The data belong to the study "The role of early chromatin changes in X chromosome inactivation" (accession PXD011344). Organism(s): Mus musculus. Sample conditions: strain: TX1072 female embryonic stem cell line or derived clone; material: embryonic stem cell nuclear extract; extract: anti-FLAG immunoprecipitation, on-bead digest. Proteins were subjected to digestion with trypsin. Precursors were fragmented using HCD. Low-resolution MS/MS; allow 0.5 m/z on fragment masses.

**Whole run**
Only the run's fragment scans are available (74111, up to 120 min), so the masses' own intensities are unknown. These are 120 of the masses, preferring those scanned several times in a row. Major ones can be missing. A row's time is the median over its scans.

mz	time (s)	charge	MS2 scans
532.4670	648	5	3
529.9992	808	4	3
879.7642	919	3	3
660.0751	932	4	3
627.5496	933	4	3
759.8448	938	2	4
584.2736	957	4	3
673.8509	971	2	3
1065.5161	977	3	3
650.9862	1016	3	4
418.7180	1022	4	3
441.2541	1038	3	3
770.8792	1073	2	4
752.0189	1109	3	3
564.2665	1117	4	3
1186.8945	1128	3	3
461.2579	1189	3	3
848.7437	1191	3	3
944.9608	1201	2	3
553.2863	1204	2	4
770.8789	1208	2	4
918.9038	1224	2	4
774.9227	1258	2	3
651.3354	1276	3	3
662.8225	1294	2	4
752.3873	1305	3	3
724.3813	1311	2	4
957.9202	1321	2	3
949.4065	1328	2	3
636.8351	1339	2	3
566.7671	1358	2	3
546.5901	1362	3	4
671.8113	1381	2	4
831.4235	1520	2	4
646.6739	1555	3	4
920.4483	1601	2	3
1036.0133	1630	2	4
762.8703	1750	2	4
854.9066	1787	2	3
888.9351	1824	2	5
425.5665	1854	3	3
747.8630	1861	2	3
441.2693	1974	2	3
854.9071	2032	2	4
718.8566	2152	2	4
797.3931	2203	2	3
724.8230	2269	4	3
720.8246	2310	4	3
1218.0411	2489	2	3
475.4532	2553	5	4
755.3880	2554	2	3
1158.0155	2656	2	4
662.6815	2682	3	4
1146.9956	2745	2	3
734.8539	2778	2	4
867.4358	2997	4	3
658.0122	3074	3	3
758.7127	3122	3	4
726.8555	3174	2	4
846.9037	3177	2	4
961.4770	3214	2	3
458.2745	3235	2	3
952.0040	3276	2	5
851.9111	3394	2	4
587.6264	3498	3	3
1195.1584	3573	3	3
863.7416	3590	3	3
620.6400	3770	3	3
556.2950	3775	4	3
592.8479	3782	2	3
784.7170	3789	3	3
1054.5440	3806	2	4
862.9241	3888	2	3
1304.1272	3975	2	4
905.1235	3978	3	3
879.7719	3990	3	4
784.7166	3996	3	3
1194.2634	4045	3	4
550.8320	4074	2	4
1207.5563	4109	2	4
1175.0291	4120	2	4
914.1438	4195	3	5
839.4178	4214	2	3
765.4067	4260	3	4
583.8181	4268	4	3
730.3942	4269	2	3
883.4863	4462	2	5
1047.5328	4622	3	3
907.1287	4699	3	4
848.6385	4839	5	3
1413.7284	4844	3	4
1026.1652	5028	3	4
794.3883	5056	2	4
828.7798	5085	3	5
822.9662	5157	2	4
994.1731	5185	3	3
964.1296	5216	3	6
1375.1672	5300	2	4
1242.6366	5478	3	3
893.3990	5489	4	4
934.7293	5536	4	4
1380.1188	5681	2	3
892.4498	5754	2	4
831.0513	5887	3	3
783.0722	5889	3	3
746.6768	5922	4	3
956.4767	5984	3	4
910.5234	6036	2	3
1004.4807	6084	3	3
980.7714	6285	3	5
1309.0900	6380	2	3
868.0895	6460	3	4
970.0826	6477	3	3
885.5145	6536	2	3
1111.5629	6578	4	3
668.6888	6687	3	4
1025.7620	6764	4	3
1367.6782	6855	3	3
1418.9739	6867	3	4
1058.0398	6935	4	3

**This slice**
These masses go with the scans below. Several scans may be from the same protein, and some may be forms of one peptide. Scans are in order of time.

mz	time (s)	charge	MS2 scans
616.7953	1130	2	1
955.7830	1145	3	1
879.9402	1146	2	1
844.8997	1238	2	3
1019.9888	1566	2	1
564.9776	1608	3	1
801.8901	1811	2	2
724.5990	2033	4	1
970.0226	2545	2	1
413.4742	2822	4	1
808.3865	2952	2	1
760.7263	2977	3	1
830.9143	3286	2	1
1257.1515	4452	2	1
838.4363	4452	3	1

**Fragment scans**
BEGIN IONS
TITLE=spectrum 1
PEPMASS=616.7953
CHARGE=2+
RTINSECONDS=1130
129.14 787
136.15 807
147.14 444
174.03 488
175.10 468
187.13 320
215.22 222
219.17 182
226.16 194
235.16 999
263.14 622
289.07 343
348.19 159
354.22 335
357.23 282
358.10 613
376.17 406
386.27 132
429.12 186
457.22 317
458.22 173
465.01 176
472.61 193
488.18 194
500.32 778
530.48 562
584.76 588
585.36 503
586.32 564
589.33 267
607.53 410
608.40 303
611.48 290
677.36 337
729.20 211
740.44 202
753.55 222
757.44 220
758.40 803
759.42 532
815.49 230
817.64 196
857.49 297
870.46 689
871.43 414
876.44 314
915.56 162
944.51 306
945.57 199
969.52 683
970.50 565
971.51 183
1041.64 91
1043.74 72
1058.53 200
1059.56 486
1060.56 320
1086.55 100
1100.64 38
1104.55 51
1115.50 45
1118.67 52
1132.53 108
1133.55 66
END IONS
Proposed sequence: (ac)-MDSVEEPQKK - very strong, 99%
Peak identities: y6 758.40 | y1-H2O 129.14 | y4 500.32 | b3-H2O 358.10 | y9^2+ 530.48 | b1 174.03 | y9 1059.56 | y1 147.14 | prec-H2O^2+ 607.53 | b3 376.17 | b2 289.07 | y9 M+1 1060.56 | b4-H2O 457.22 | y8 944.51 | y7 857.49 | y6-H2O 740.44 | a9 1058.53 | y8 M+1 945.57 | a3 348.19 | y3-NH3 386.27 | b9 1086.55

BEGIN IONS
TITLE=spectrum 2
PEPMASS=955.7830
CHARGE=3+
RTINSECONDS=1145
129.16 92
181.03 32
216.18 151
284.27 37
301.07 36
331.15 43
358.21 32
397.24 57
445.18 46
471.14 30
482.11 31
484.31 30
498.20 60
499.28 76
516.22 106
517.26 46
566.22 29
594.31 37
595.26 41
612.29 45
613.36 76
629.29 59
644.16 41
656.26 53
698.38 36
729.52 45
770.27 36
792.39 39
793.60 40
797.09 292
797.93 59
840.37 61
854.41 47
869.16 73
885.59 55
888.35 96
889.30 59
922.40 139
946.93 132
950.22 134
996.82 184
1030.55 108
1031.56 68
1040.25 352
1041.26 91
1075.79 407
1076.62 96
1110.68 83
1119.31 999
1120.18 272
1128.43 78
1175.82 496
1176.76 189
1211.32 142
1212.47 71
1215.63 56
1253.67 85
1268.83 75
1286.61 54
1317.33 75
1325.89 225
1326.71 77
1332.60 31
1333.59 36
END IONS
Proposed sequence: SQDNALSASSETSSTLAGKGASSDSEHLK - very strong, 99%
Peak identities: y23^2+ 1119.31 | y24^2+ 1175.82 | y22^2+ 1075.79 | y21^2+ 1040.25 | y27^2+ 1325.89 | y20^2+ 996.82 | b2 216.18 | y25^2+ 1211.32 | prec-H2O^3+ 950.22 | b20^2+ 946.93 | y10 1030.55 | b5 516.22 | y18^2+ 888.35 | y1-H2O 129.16 | y5 613.36 | b5-NH3 499.28 | y10 M+1 1031.56 | b5-H2O 498.20 | b6 629.29 | y3 397.24 | y12 1215.63 | y13 1286.61 | b18^2+ 854.41 | b5 M+1 517.26 | b4 445.18 | b6-NH3 612.29 | b3 331.15 | y5-H2O 595.26 | b8-NH3 770.27 | b7-H2O 698.38

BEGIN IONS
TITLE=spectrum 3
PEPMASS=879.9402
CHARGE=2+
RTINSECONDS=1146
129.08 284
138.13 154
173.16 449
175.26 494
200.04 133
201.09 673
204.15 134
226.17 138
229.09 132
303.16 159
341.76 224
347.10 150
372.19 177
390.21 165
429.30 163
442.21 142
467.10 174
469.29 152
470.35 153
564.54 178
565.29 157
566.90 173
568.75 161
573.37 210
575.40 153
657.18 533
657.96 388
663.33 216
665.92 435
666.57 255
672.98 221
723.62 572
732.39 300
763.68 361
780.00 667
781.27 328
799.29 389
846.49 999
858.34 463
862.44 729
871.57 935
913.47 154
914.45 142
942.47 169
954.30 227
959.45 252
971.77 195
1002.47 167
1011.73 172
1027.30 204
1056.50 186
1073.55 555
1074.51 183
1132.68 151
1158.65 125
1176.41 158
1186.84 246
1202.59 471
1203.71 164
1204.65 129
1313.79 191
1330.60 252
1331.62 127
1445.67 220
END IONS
Proposed sequence: SLLDQENLNNNNSKR - very strong, 99%
Peak identities: y7 846.49 | b2 201.09 | y13^2+ 780.00 | y12^2+ 723.62 | y9 1073.55 | y1 175.26 | y10 1202.59 | a2 173.16 | y11^2+ 665.92 | y6 732.39 | y11 1330.60 | y8 959.45 | y12 1445.67 | y9-NH3 1056.50 | y9 M+1 1074.51 | y3-H2O 372.19 | y8-NH3 942.47 | y3 390.21 | y10 M+1 1203.71 | b4 429.30 | y2 303.16 | b8 913.47 | y11 M+1 1331.62

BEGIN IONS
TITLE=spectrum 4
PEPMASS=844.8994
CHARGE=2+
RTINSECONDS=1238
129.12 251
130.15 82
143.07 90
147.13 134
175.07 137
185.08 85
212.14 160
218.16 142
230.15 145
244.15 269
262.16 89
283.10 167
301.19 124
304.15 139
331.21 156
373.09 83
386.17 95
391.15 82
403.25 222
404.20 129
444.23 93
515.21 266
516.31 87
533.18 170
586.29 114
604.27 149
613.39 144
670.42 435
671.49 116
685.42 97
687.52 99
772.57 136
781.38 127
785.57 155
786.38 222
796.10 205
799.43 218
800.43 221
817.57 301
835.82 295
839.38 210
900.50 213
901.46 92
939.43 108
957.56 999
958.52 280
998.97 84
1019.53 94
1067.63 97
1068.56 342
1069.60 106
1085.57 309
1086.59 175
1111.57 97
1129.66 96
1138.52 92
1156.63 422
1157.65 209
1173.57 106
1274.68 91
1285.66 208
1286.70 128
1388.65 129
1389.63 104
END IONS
Proposed sequence: AASACEAQGTEGPLGQAK - very strong, 99%
Peak identities: y10 957.56 | y7 670.42 | y12 1156.63 | y11-NH3 1068.56 | y11 1085.57 | prec-H2O^2+ 835.82 | y10 M+1 958.52 | b6-H2O 515.21 | y1-H2O 129.12 | y4 403.25 | y8 799.43 | y9 900.50 | y12 M+1 1157.65 | y13 1285.66 | y11 M+1 1086.59 | b6 533.18 | b4-H2O 283.10 | b3-H2O 212.14 | b7 604.27 | b3 230.15 | y6 613.39 | y2 218.16 | y1 147.13 | y14 1388.65 | b5 404.20 | y13 M+1 1286.70 | b4 301.19 | y7 M+1 671.49 | b7-H2O 586.29 | y11-NH3 M+1 1069.60 | b13 1173.57 | y14 M+1 1389.63 | b5-H2O 386.17 | b11 1019.53 | y9 M+1 901.46 | b2 143.07 | y5 516.31

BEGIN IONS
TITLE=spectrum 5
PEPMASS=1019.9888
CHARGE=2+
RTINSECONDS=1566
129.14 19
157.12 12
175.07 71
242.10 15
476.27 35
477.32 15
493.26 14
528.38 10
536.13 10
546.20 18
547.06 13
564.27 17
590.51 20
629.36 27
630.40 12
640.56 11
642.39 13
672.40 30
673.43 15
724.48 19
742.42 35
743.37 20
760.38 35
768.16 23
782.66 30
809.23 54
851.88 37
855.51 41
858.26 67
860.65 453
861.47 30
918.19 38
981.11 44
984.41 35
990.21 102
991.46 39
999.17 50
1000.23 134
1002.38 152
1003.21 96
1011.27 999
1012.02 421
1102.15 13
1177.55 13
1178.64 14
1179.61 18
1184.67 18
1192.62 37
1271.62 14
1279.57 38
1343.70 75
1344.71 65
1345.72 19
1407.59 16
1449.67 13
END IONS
Proposed sequence: FGDRNGLSHSLSGFSQSSR - very strong, 99%
Peak identities: prec-H2O^2+ 1011.27 | y16^2+ 860.65 | y1 175.07 | y8 855.51 | y17^2+ 918.19 | y12 1279.57 | y11 1192.62 | b9 984.41 | b7 760.38 | b4 476.27 | b7-H2O 742.42 | y15^2+ 782.66 | b6-H2O 629.36 | y5 564.27 | b12 1271.62 | y1-H2O 157.12

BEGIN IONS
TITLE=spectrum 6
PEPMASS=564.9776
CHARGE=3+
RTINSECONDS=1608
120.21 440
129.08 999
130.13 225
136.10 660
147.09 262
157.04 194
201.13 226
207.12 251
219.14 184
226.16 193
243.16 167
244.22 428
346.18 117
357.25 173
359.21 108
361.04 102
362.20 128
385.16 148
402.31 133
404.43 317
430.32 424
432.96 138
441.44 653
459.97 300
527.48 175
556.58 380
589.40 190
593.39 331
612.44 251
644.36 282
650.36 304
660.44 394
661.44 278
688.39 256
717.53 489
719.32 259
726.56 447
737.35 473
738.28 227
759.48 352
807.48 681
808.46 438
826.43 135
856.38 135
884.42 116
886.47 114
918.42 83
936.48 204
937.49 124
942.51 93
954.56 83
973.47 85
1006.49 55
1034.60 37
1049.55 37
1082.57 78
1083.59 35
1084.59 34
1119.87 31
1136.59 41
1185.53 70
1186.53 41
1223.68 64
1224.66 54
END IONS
Proposed sequence: LKDISSLEFAENKAK - very strong, 99%
Peak identities: y1-H2O 129.08 | y7 807.48 | y13^2+ 726.56 | imm F 120.21 | y7 M+1 808.46 | y6 660.44 | y7^2+ 404.43 | b6 644.36 | y1 147.09 | y11^2+ 612.44 | y2-NH3 201.13 | y8 936.48 | y5 589.40 | y14^3+ 527.48 | b3 357.25 | y8 M+1 937.49 | y3 346.18 | b8 886.47 | y8-H2O 918.42 | y11 1223.68 | y11 M+1 1224.66 | y10 1136.59 | y9 1049.55

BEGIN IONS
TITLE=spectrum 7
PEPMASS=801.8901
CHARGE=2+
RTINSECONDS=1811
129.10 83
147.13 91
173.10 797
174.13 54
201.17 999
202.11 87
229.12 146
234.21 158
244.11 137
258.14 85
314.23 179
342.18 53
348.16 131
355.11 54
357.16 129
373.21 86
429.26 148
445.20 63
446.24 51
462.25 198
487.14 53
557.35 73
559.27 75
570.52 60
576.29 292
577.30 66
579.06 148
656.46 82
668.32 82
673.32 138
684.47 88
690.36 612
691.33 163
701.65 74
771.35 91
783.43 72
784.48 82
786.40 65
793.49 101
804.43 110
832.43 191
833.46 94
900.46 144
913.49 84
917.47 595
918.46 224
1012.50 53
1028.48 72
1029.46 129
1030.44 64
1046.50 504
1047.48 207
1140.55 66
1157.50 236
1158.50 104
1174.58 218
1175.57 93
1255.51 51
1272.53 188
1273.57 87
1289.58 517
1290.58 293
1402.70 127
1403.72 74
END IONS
Compared with scan 3, this peptide measures about 156.10 Da lighter. The peaks in common include scan 3's b2, b4 and b8. Shifted by that mass: scan 3's y2 to 147.13 (y1 here), y3 to 234.21 (y2 here), y6 to 576.29 (y5 here), y7 to 690.36 (y6 here), y9 to 917.47 (y8 here).
Proposed sequence: SLLDQENLNNNNSK - very strong, 99%
Peak identities: b2 201.17 | a2 173.10 | y6 690.36 | y8 917.47 | y11 1289.58 | y9 1046.50 | y11 M+1 1290.58 | y5 576.29 | y10-NH3 1157.50 | y8 M+1 918.46 | y10 1174.58 | y9 M+1 1047.48 | y4 462.25 | y11-NH3 1272.53 | b3 314.23 | y6 M+1 691.33 | y2 234.21 | b4 429.26 | y8-NH3 900.46 | y6-NH3 673.32 | y3 348.16 | y9-NH3 1029.46 | y12 1402.70 | y10-NH3 M+1 1158.50 | y10 M+1 1175.57 | y1 147.13 | y11-NH3 M+1 1273.57 | b8 913.49 | y1-H2O 129.10 | b6-H2O 668.32 | y5-NH3 559.27 | y12 M+1 1403.72 | b5 557.35 | y9-H2O 1028.48 | b7-NH3 783.43 | y5 M+1 577.30 | y7-NH3 786.40 | y9-NH3 M+1 1030.44 | y4-NH3 445.20 | b11 1255.51

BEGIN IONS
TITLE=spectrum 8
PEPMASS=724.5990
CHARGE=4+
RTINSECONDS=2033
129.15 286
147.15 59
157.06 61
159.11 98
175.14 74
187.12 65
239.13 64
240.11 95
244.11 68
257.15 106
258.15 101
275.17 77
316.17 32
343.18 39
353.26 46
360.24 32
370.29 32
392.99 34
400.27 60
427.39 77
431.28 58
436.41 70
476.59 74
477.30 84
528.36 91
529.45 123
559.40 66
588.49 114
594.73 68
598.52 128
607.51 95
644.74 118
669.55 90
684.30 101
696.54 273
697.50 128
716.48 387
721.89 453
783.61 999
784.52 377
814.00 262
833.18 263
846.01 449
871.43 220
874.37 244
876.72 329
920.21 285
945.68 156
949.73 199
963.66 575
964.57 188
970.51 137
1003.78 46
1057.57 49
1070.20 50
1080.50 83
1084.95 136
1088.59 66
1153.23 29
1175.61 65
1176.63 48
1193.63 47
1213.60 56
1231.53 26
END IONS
Proposed sequence: KQPDSLDSVSSSVSSCLSNTTSSHGTRK - very strong, 99%
Peak identities: y15^2+ 783.61 | y19^2+ 963.66 | y17^2+ 876.72 | y1-H2O or b2^2+ 129.15 | y18^2+ 920.21 | y13^2+ 696.54 | y16^2+ 833.18 | b8 871.43 | b9 970.51 | y5 598.52 | b10^2+ 529.45 | y11^2+ 588.49 | b2 257.15 | b2-NH3 240.11 | a5 528.36 | b8^2+ 436.41 | y10 1088.59 | y11 1175.61 | b2-H2O 239.13 | y1 147.15 | b12-H2O 1213.60 | b10 1057.57 | y11 M+1 1176.63 | y6^2+ 343.18 | b12 1231.53

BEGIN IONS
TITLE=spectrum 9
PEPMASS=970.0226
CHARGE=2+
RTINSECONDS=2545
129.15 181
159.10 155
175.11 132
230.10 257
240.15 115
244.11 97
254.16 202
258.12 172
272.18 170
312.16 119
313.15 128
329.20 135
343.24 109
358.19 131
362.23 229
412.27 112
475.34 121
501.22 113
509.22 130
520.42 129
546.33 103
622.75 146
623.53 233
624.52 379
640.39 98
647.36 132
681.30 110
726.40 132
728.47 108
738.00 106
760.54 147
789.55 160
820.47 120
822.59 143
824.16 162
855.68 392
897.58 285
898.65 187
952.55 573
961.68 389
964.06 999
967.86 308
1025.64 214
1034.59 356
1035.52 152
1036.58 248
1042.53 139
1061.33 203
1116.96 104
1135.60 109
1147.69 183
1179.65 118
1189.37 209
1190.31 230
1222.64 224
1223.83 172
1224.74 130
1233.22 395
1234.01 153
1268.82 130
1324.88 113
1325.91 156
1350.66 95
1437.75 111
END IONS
Proposed sequence: TQSTNFLIHHLTALSQK - very strong, 99%
Peak identities: y15^2+ 855.68 | y9 1034.59 | y8 897.58 | b2 230.10 | y3 362.23 | y8 M+1 898.65 | y10 1147.69 | y1-H2O 129.15 | y2-NH3 258.12 | b14^2+ 789.55 | y9 M+1 1035.52 | y7 760.54 | b9 1042.53 | y6 647.36 | y4 475.34 | b10 1179.65 | y5 546.33

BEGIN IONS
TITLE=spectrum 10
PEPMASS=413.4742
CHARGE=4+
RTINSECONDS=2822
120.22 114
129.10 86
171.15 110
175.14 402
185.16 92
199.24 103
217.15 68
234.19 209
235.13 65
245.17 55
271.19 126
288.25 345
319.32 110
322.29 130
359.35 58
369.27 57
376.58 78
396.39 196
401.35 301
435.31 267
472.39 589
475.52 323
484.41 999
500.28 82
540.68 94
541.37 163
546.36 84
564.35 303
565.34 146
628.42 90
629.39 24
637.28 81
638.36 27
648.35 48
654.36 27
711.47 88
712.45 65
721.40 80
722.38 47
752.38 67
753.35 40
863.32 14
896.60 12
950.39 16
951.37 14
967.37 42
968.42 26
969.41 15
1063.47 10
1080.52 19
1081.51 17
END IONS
Proposed sequence: NTDHMRPDIVALLR - very strong, 99%
Peak identities: b8^2+ 484.41 | y4 472.39 | y1 175.14 | y2 288.25 | b8-H2O^2+ 475.52 | y3 401.35 | y2-NH3 271.19 | b2-NH3 199.24 | b9^2+ 540.68 | b8 967.37 | b8 M+1 968.42 | b9 1080.52 | b9 M+1 1081.51 | y8 896.60

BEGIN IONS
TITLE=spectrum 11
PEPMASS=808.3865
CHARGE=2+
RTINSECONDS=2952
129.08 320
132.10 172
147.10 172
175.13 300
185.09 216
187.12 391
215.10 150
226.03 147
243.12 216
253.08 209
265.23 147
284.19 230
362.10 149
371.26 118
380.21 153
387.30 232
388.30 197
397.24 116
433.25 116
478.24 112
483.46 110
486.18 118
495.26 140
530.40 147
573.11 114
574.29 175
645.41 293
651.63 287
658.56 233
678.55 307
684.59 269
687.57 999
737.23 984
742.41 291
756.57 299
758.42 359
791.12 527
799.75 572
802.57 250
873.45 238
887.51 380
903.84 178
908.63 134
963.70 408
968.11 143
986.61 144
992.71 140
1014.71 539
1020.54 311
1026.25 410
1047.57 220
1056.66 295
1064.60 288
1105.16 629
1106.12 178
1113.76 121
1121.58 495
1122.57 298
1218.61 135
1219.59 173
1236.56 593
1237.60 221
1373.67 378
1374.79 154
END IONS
Proposed sequence: NQHDTFDIAWNVR - very strong, 99%
Peak identities: y11^2+ 687.57 | y10 1236.56 | prec-H2O^2+ 799.75 | y9 1121.58 | y11 1373.67 | y6 758.42 | y8 1020.54 | y1 175.13 | y9 M+1 1122.57 | y5 645.41 | y7 873.45 | y10 M+1 1237.60 | b2 243.12 | y4 574.29 | y10-NH3 1219.59 | y11 M+1 1374.79 | b3 380.21 | a2 215.10 | b3-H2O 362.10 | b2-NH3 226.03 | b4 495.26 | y10-H2O 1218.61 | b8^2+ 486.18 | y3-NH3 371.26 | b4-NH3 478.24

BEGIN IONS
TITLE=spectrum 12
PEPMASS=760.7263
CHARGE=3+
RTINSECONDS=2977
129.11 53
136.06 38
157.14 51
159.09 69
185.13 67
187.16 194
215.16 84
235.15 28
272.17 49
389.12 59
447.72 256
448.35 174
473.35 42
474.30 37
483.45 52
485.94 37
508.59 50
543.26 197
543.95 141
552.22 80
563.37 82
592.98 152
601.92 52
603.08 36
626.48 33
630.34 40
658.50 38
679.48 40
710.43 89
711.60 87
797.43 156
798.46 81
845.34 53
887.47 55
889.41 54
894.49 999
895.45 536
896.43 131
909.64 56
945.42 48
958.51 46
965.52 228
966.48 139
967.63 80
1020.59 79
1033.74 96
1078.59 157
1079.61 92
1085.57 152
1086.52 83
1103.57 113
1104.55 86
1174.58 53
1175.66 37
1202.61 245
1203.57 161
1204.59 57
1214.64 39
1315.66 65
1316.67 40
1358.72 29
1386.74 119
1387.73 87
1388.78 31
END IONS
Proposed sequence: TIEQSRTEASVLAPSFYQPR - very strong, 99%
Peak identities: y7 894.49 | y7 M+1 895.45 | y7^2+ 447.72 | b11 1202.61 | y8 965.52 | b10-H2O^2+ 543.26 | a2 187.16 | b11 M+1 1203.57 | y9 1078.59 | y6 797.43 | b11-H2O^2+ 592.98 | b10-H2O 1085.57 | y8 M+1 966.48 | b13 1386.74 | b10 1103.57 | y18^2+ 1033.74 | y9 M+1 1079.61 | y5 710.43 | b13 M+1 1387.73 | b10 M+1 1104.55 | b2 215.16 | b10-H2O M+1 1086.52 | y4 563.37 | b10^2+ 552.22 | b12 1315.66 | y8^2+ 483.45 | b11^2+ 601.92 | y1-H2O 157.14 | y2 272.17 | b8 945.42 | b8^2+ 473.35 | b12 M+1 1316.67 | imm Y 136.06 | b12^2+ 658.50

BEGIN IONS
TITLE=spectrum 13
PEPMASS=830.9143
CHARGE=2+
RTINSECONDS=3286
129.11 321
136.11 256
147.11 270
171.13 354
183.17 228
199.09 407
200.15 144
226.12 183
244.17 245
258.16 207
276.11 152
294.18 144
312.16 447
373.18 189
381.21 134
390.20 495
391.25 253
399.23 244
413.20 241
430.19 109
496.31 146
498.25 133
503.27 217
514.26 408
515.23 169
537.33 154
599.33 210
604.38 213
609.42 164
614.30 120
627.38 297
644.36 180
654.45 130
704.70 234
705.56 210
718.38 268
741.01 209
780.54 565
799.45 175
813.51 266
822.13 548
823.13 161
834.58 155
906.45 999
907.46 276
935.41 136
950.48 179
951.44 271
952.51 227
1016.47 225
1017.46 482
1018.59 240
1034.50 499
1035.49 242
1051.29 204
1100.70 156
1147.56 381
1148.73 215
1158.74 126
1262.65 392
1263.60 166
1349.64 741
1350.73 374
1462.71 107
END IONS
Proposed sequence: TPLSDLQGMNTLNEK - very strong, 99%
Peak identities: y8 906.45 | y12 1349.64 | y14^2+ 780.54 | prec-H2O^2+ 822.13 | y9 1034.50 | y3 390.20 | y9-NH3 1017.46 | b3 312.16 | b5 514.26 | b2 199.09 | y11 1262.65 | y10 1147.56 | y12 M+1 1350.73 | a2 171.13 | y1-H2O 129.11 | b6 627.38 | y8 M+1 907.46 | y1 147.11 | y6 718.38 | b4 399.23 | y9 M+1 1035.49 | y9-NH3 M+1 1018.59 | y9-H2O 1016.47 | y4 503.27 | y10 M+1 1148.73 | y5 604.38 | a6 599.33 | y2-H2O 258.16 | y3-NH3 373.18 | b5 M+1 515.23 | y11 M+1 1263.60 | b6-H2O 609.42 | y2 276.11 | b5-H2O 496.31 | b3-H2O 294.18 | b4-H2O 381.21 | y13 1462.71

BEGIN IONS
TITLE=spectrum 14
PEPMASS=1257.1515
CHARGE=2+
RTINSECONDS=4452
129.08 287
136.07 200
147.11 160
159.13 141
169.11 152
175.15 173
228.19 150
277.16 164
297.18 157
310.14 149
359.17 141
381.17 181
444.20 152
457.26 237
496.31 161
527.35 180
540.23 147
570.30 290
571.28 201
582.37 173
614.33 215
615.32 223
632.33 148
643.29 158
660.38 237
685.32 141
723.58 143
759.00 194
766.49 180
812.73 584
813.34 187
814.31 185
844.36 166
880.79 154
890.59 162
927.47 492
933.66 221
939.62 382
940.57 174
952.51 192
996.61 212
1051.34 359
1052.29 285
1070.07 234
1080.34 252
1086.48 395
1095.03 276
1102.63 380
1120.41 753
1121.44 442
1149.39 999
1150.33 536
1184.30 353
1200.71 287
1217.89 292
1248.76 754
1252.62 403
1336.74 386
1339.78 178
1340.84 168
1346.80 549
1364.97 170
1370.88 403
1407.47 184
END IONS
Proposed sequence: IYVGNLPSDVREKDLEDLFYK - very strong, 99%
Peak identities: y7 927.47 | b19^2+ 1102.63 | b20^2+ 1184.30 | y4 570.30 | y20^2+ 1200.71 | y1-H2O 129.08 | y3 457.26 | b6 660.38 | imm Y 136.07 | b8 844.36 | b2 277.16 | y1 147.11 | b6-NH3 643.29 | y2 310.14 | a6 632.33 | y5 685.32

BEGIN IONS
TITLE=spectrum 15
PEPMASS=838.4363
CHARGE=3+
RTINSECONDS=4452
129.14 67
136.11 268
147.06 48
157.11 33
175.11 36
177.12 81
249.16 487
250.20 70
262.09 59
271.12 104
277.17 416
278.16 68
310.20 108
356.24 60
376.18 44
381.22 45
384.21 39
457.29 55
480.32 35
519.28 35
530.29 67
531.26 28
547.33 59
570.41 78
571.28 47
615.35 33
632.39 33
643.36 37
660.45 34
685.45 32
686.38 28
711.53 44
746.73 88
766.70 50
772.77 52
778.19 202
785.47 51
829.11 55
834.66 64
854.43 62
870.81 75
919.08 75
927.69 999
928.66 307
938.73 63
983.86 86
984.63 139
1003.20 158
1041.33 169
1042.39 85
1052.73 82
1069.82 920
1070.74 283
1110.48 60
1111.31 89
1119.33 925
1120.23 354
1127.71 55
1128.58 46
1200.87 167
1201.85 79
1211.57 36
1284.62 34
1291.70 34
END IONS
Same neutral mass as scan 14, at another charge and at about the same time. Shared peaks include that scan's b2, b6, y1, y2, y3, y4, y5 and y20^2+.
Proposed sequence: IYVGNLPSDVREKDLEDLFYK - very strong, 99%
Peak identities: y15^2+ or y7 927.69 | y19^2+ 1119.33 | y18^2+ 1069.82 | a2 249.16 | b2 277.17 | imm Y 136.11 | y12^2+ 778.19 | y17^2+ 1041.33 | y20^2+ 1200.87 | y2 310.20 | y19^3+ 746.73 | y16^2+ 983.86 | y4 570.41 | y1-H2O 129.14 | b5 547.33 | y3 457.29 | y1 147.06 | b3 376.18 | b6-NH3 643.36 | b6 660.45 | y5 685.45

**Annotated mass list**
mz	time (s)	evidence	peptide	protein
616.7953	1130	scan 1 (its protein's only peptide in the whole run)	(ac)-MDSVEEPQKK	Atf7ip (rests on one peptide)
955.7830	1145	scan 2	SQDNALSASSETSSTLAGKGASSDSEHLK	Myo9a
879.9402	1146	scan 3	SLLDQENLNNNNSKR	Ssh1
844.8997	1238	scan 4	AASACEAQGTEGPLGQAK	Myo9a
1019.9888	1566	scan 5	FGDRNGLSHSLSGFSQSSR	Nkap
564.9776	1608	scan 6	LKDISSLEFAENKAK	Myo9a
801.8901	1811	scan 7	SLLDQENLNNNNSK	Ssh1
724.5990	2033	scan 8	KQPDSLDSVSSSVSSCLSNTTSSHGTRK	Myo9a
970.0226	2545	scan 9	TQSTNFLIHHLTALSQK	Myo9a
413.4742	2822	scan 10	NTDHMRPDIVALLR	Myo9a
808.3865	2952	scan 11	NQHDTFDIAWNVR	Myo9a
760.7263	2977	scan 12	TIEQSRTEASVLAPSFYQPR	Myo9a
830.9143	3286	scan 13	TPLSDLQGMNTLNEK	Myo9a
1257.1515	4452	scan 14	IYVGNLPSDVREKDLEDLFYK	Srsf9
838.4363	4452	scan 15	IYVGNLPSDVREKDLEDLFYK	Srsf9

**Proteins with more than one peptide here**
- Scans 2, 4, 6, 8, 9, 10, 11, 12 and 13: 9 peptides of Unconventional myosin-IXa (Myo9a, Q8C170). These scans cover residues 246-262, 668-681, 776-803, 1368-1396, 1539-1558, 2257-2271, 2416-2443 and 2456-2473 of its 2542 residues.
- Scans 3 and 7: 2 peptides of Protein phosphatase Slingshot homolog 1 (Ssh1, Q76I79). These scans cover residues 613-627 of its 1042 residues.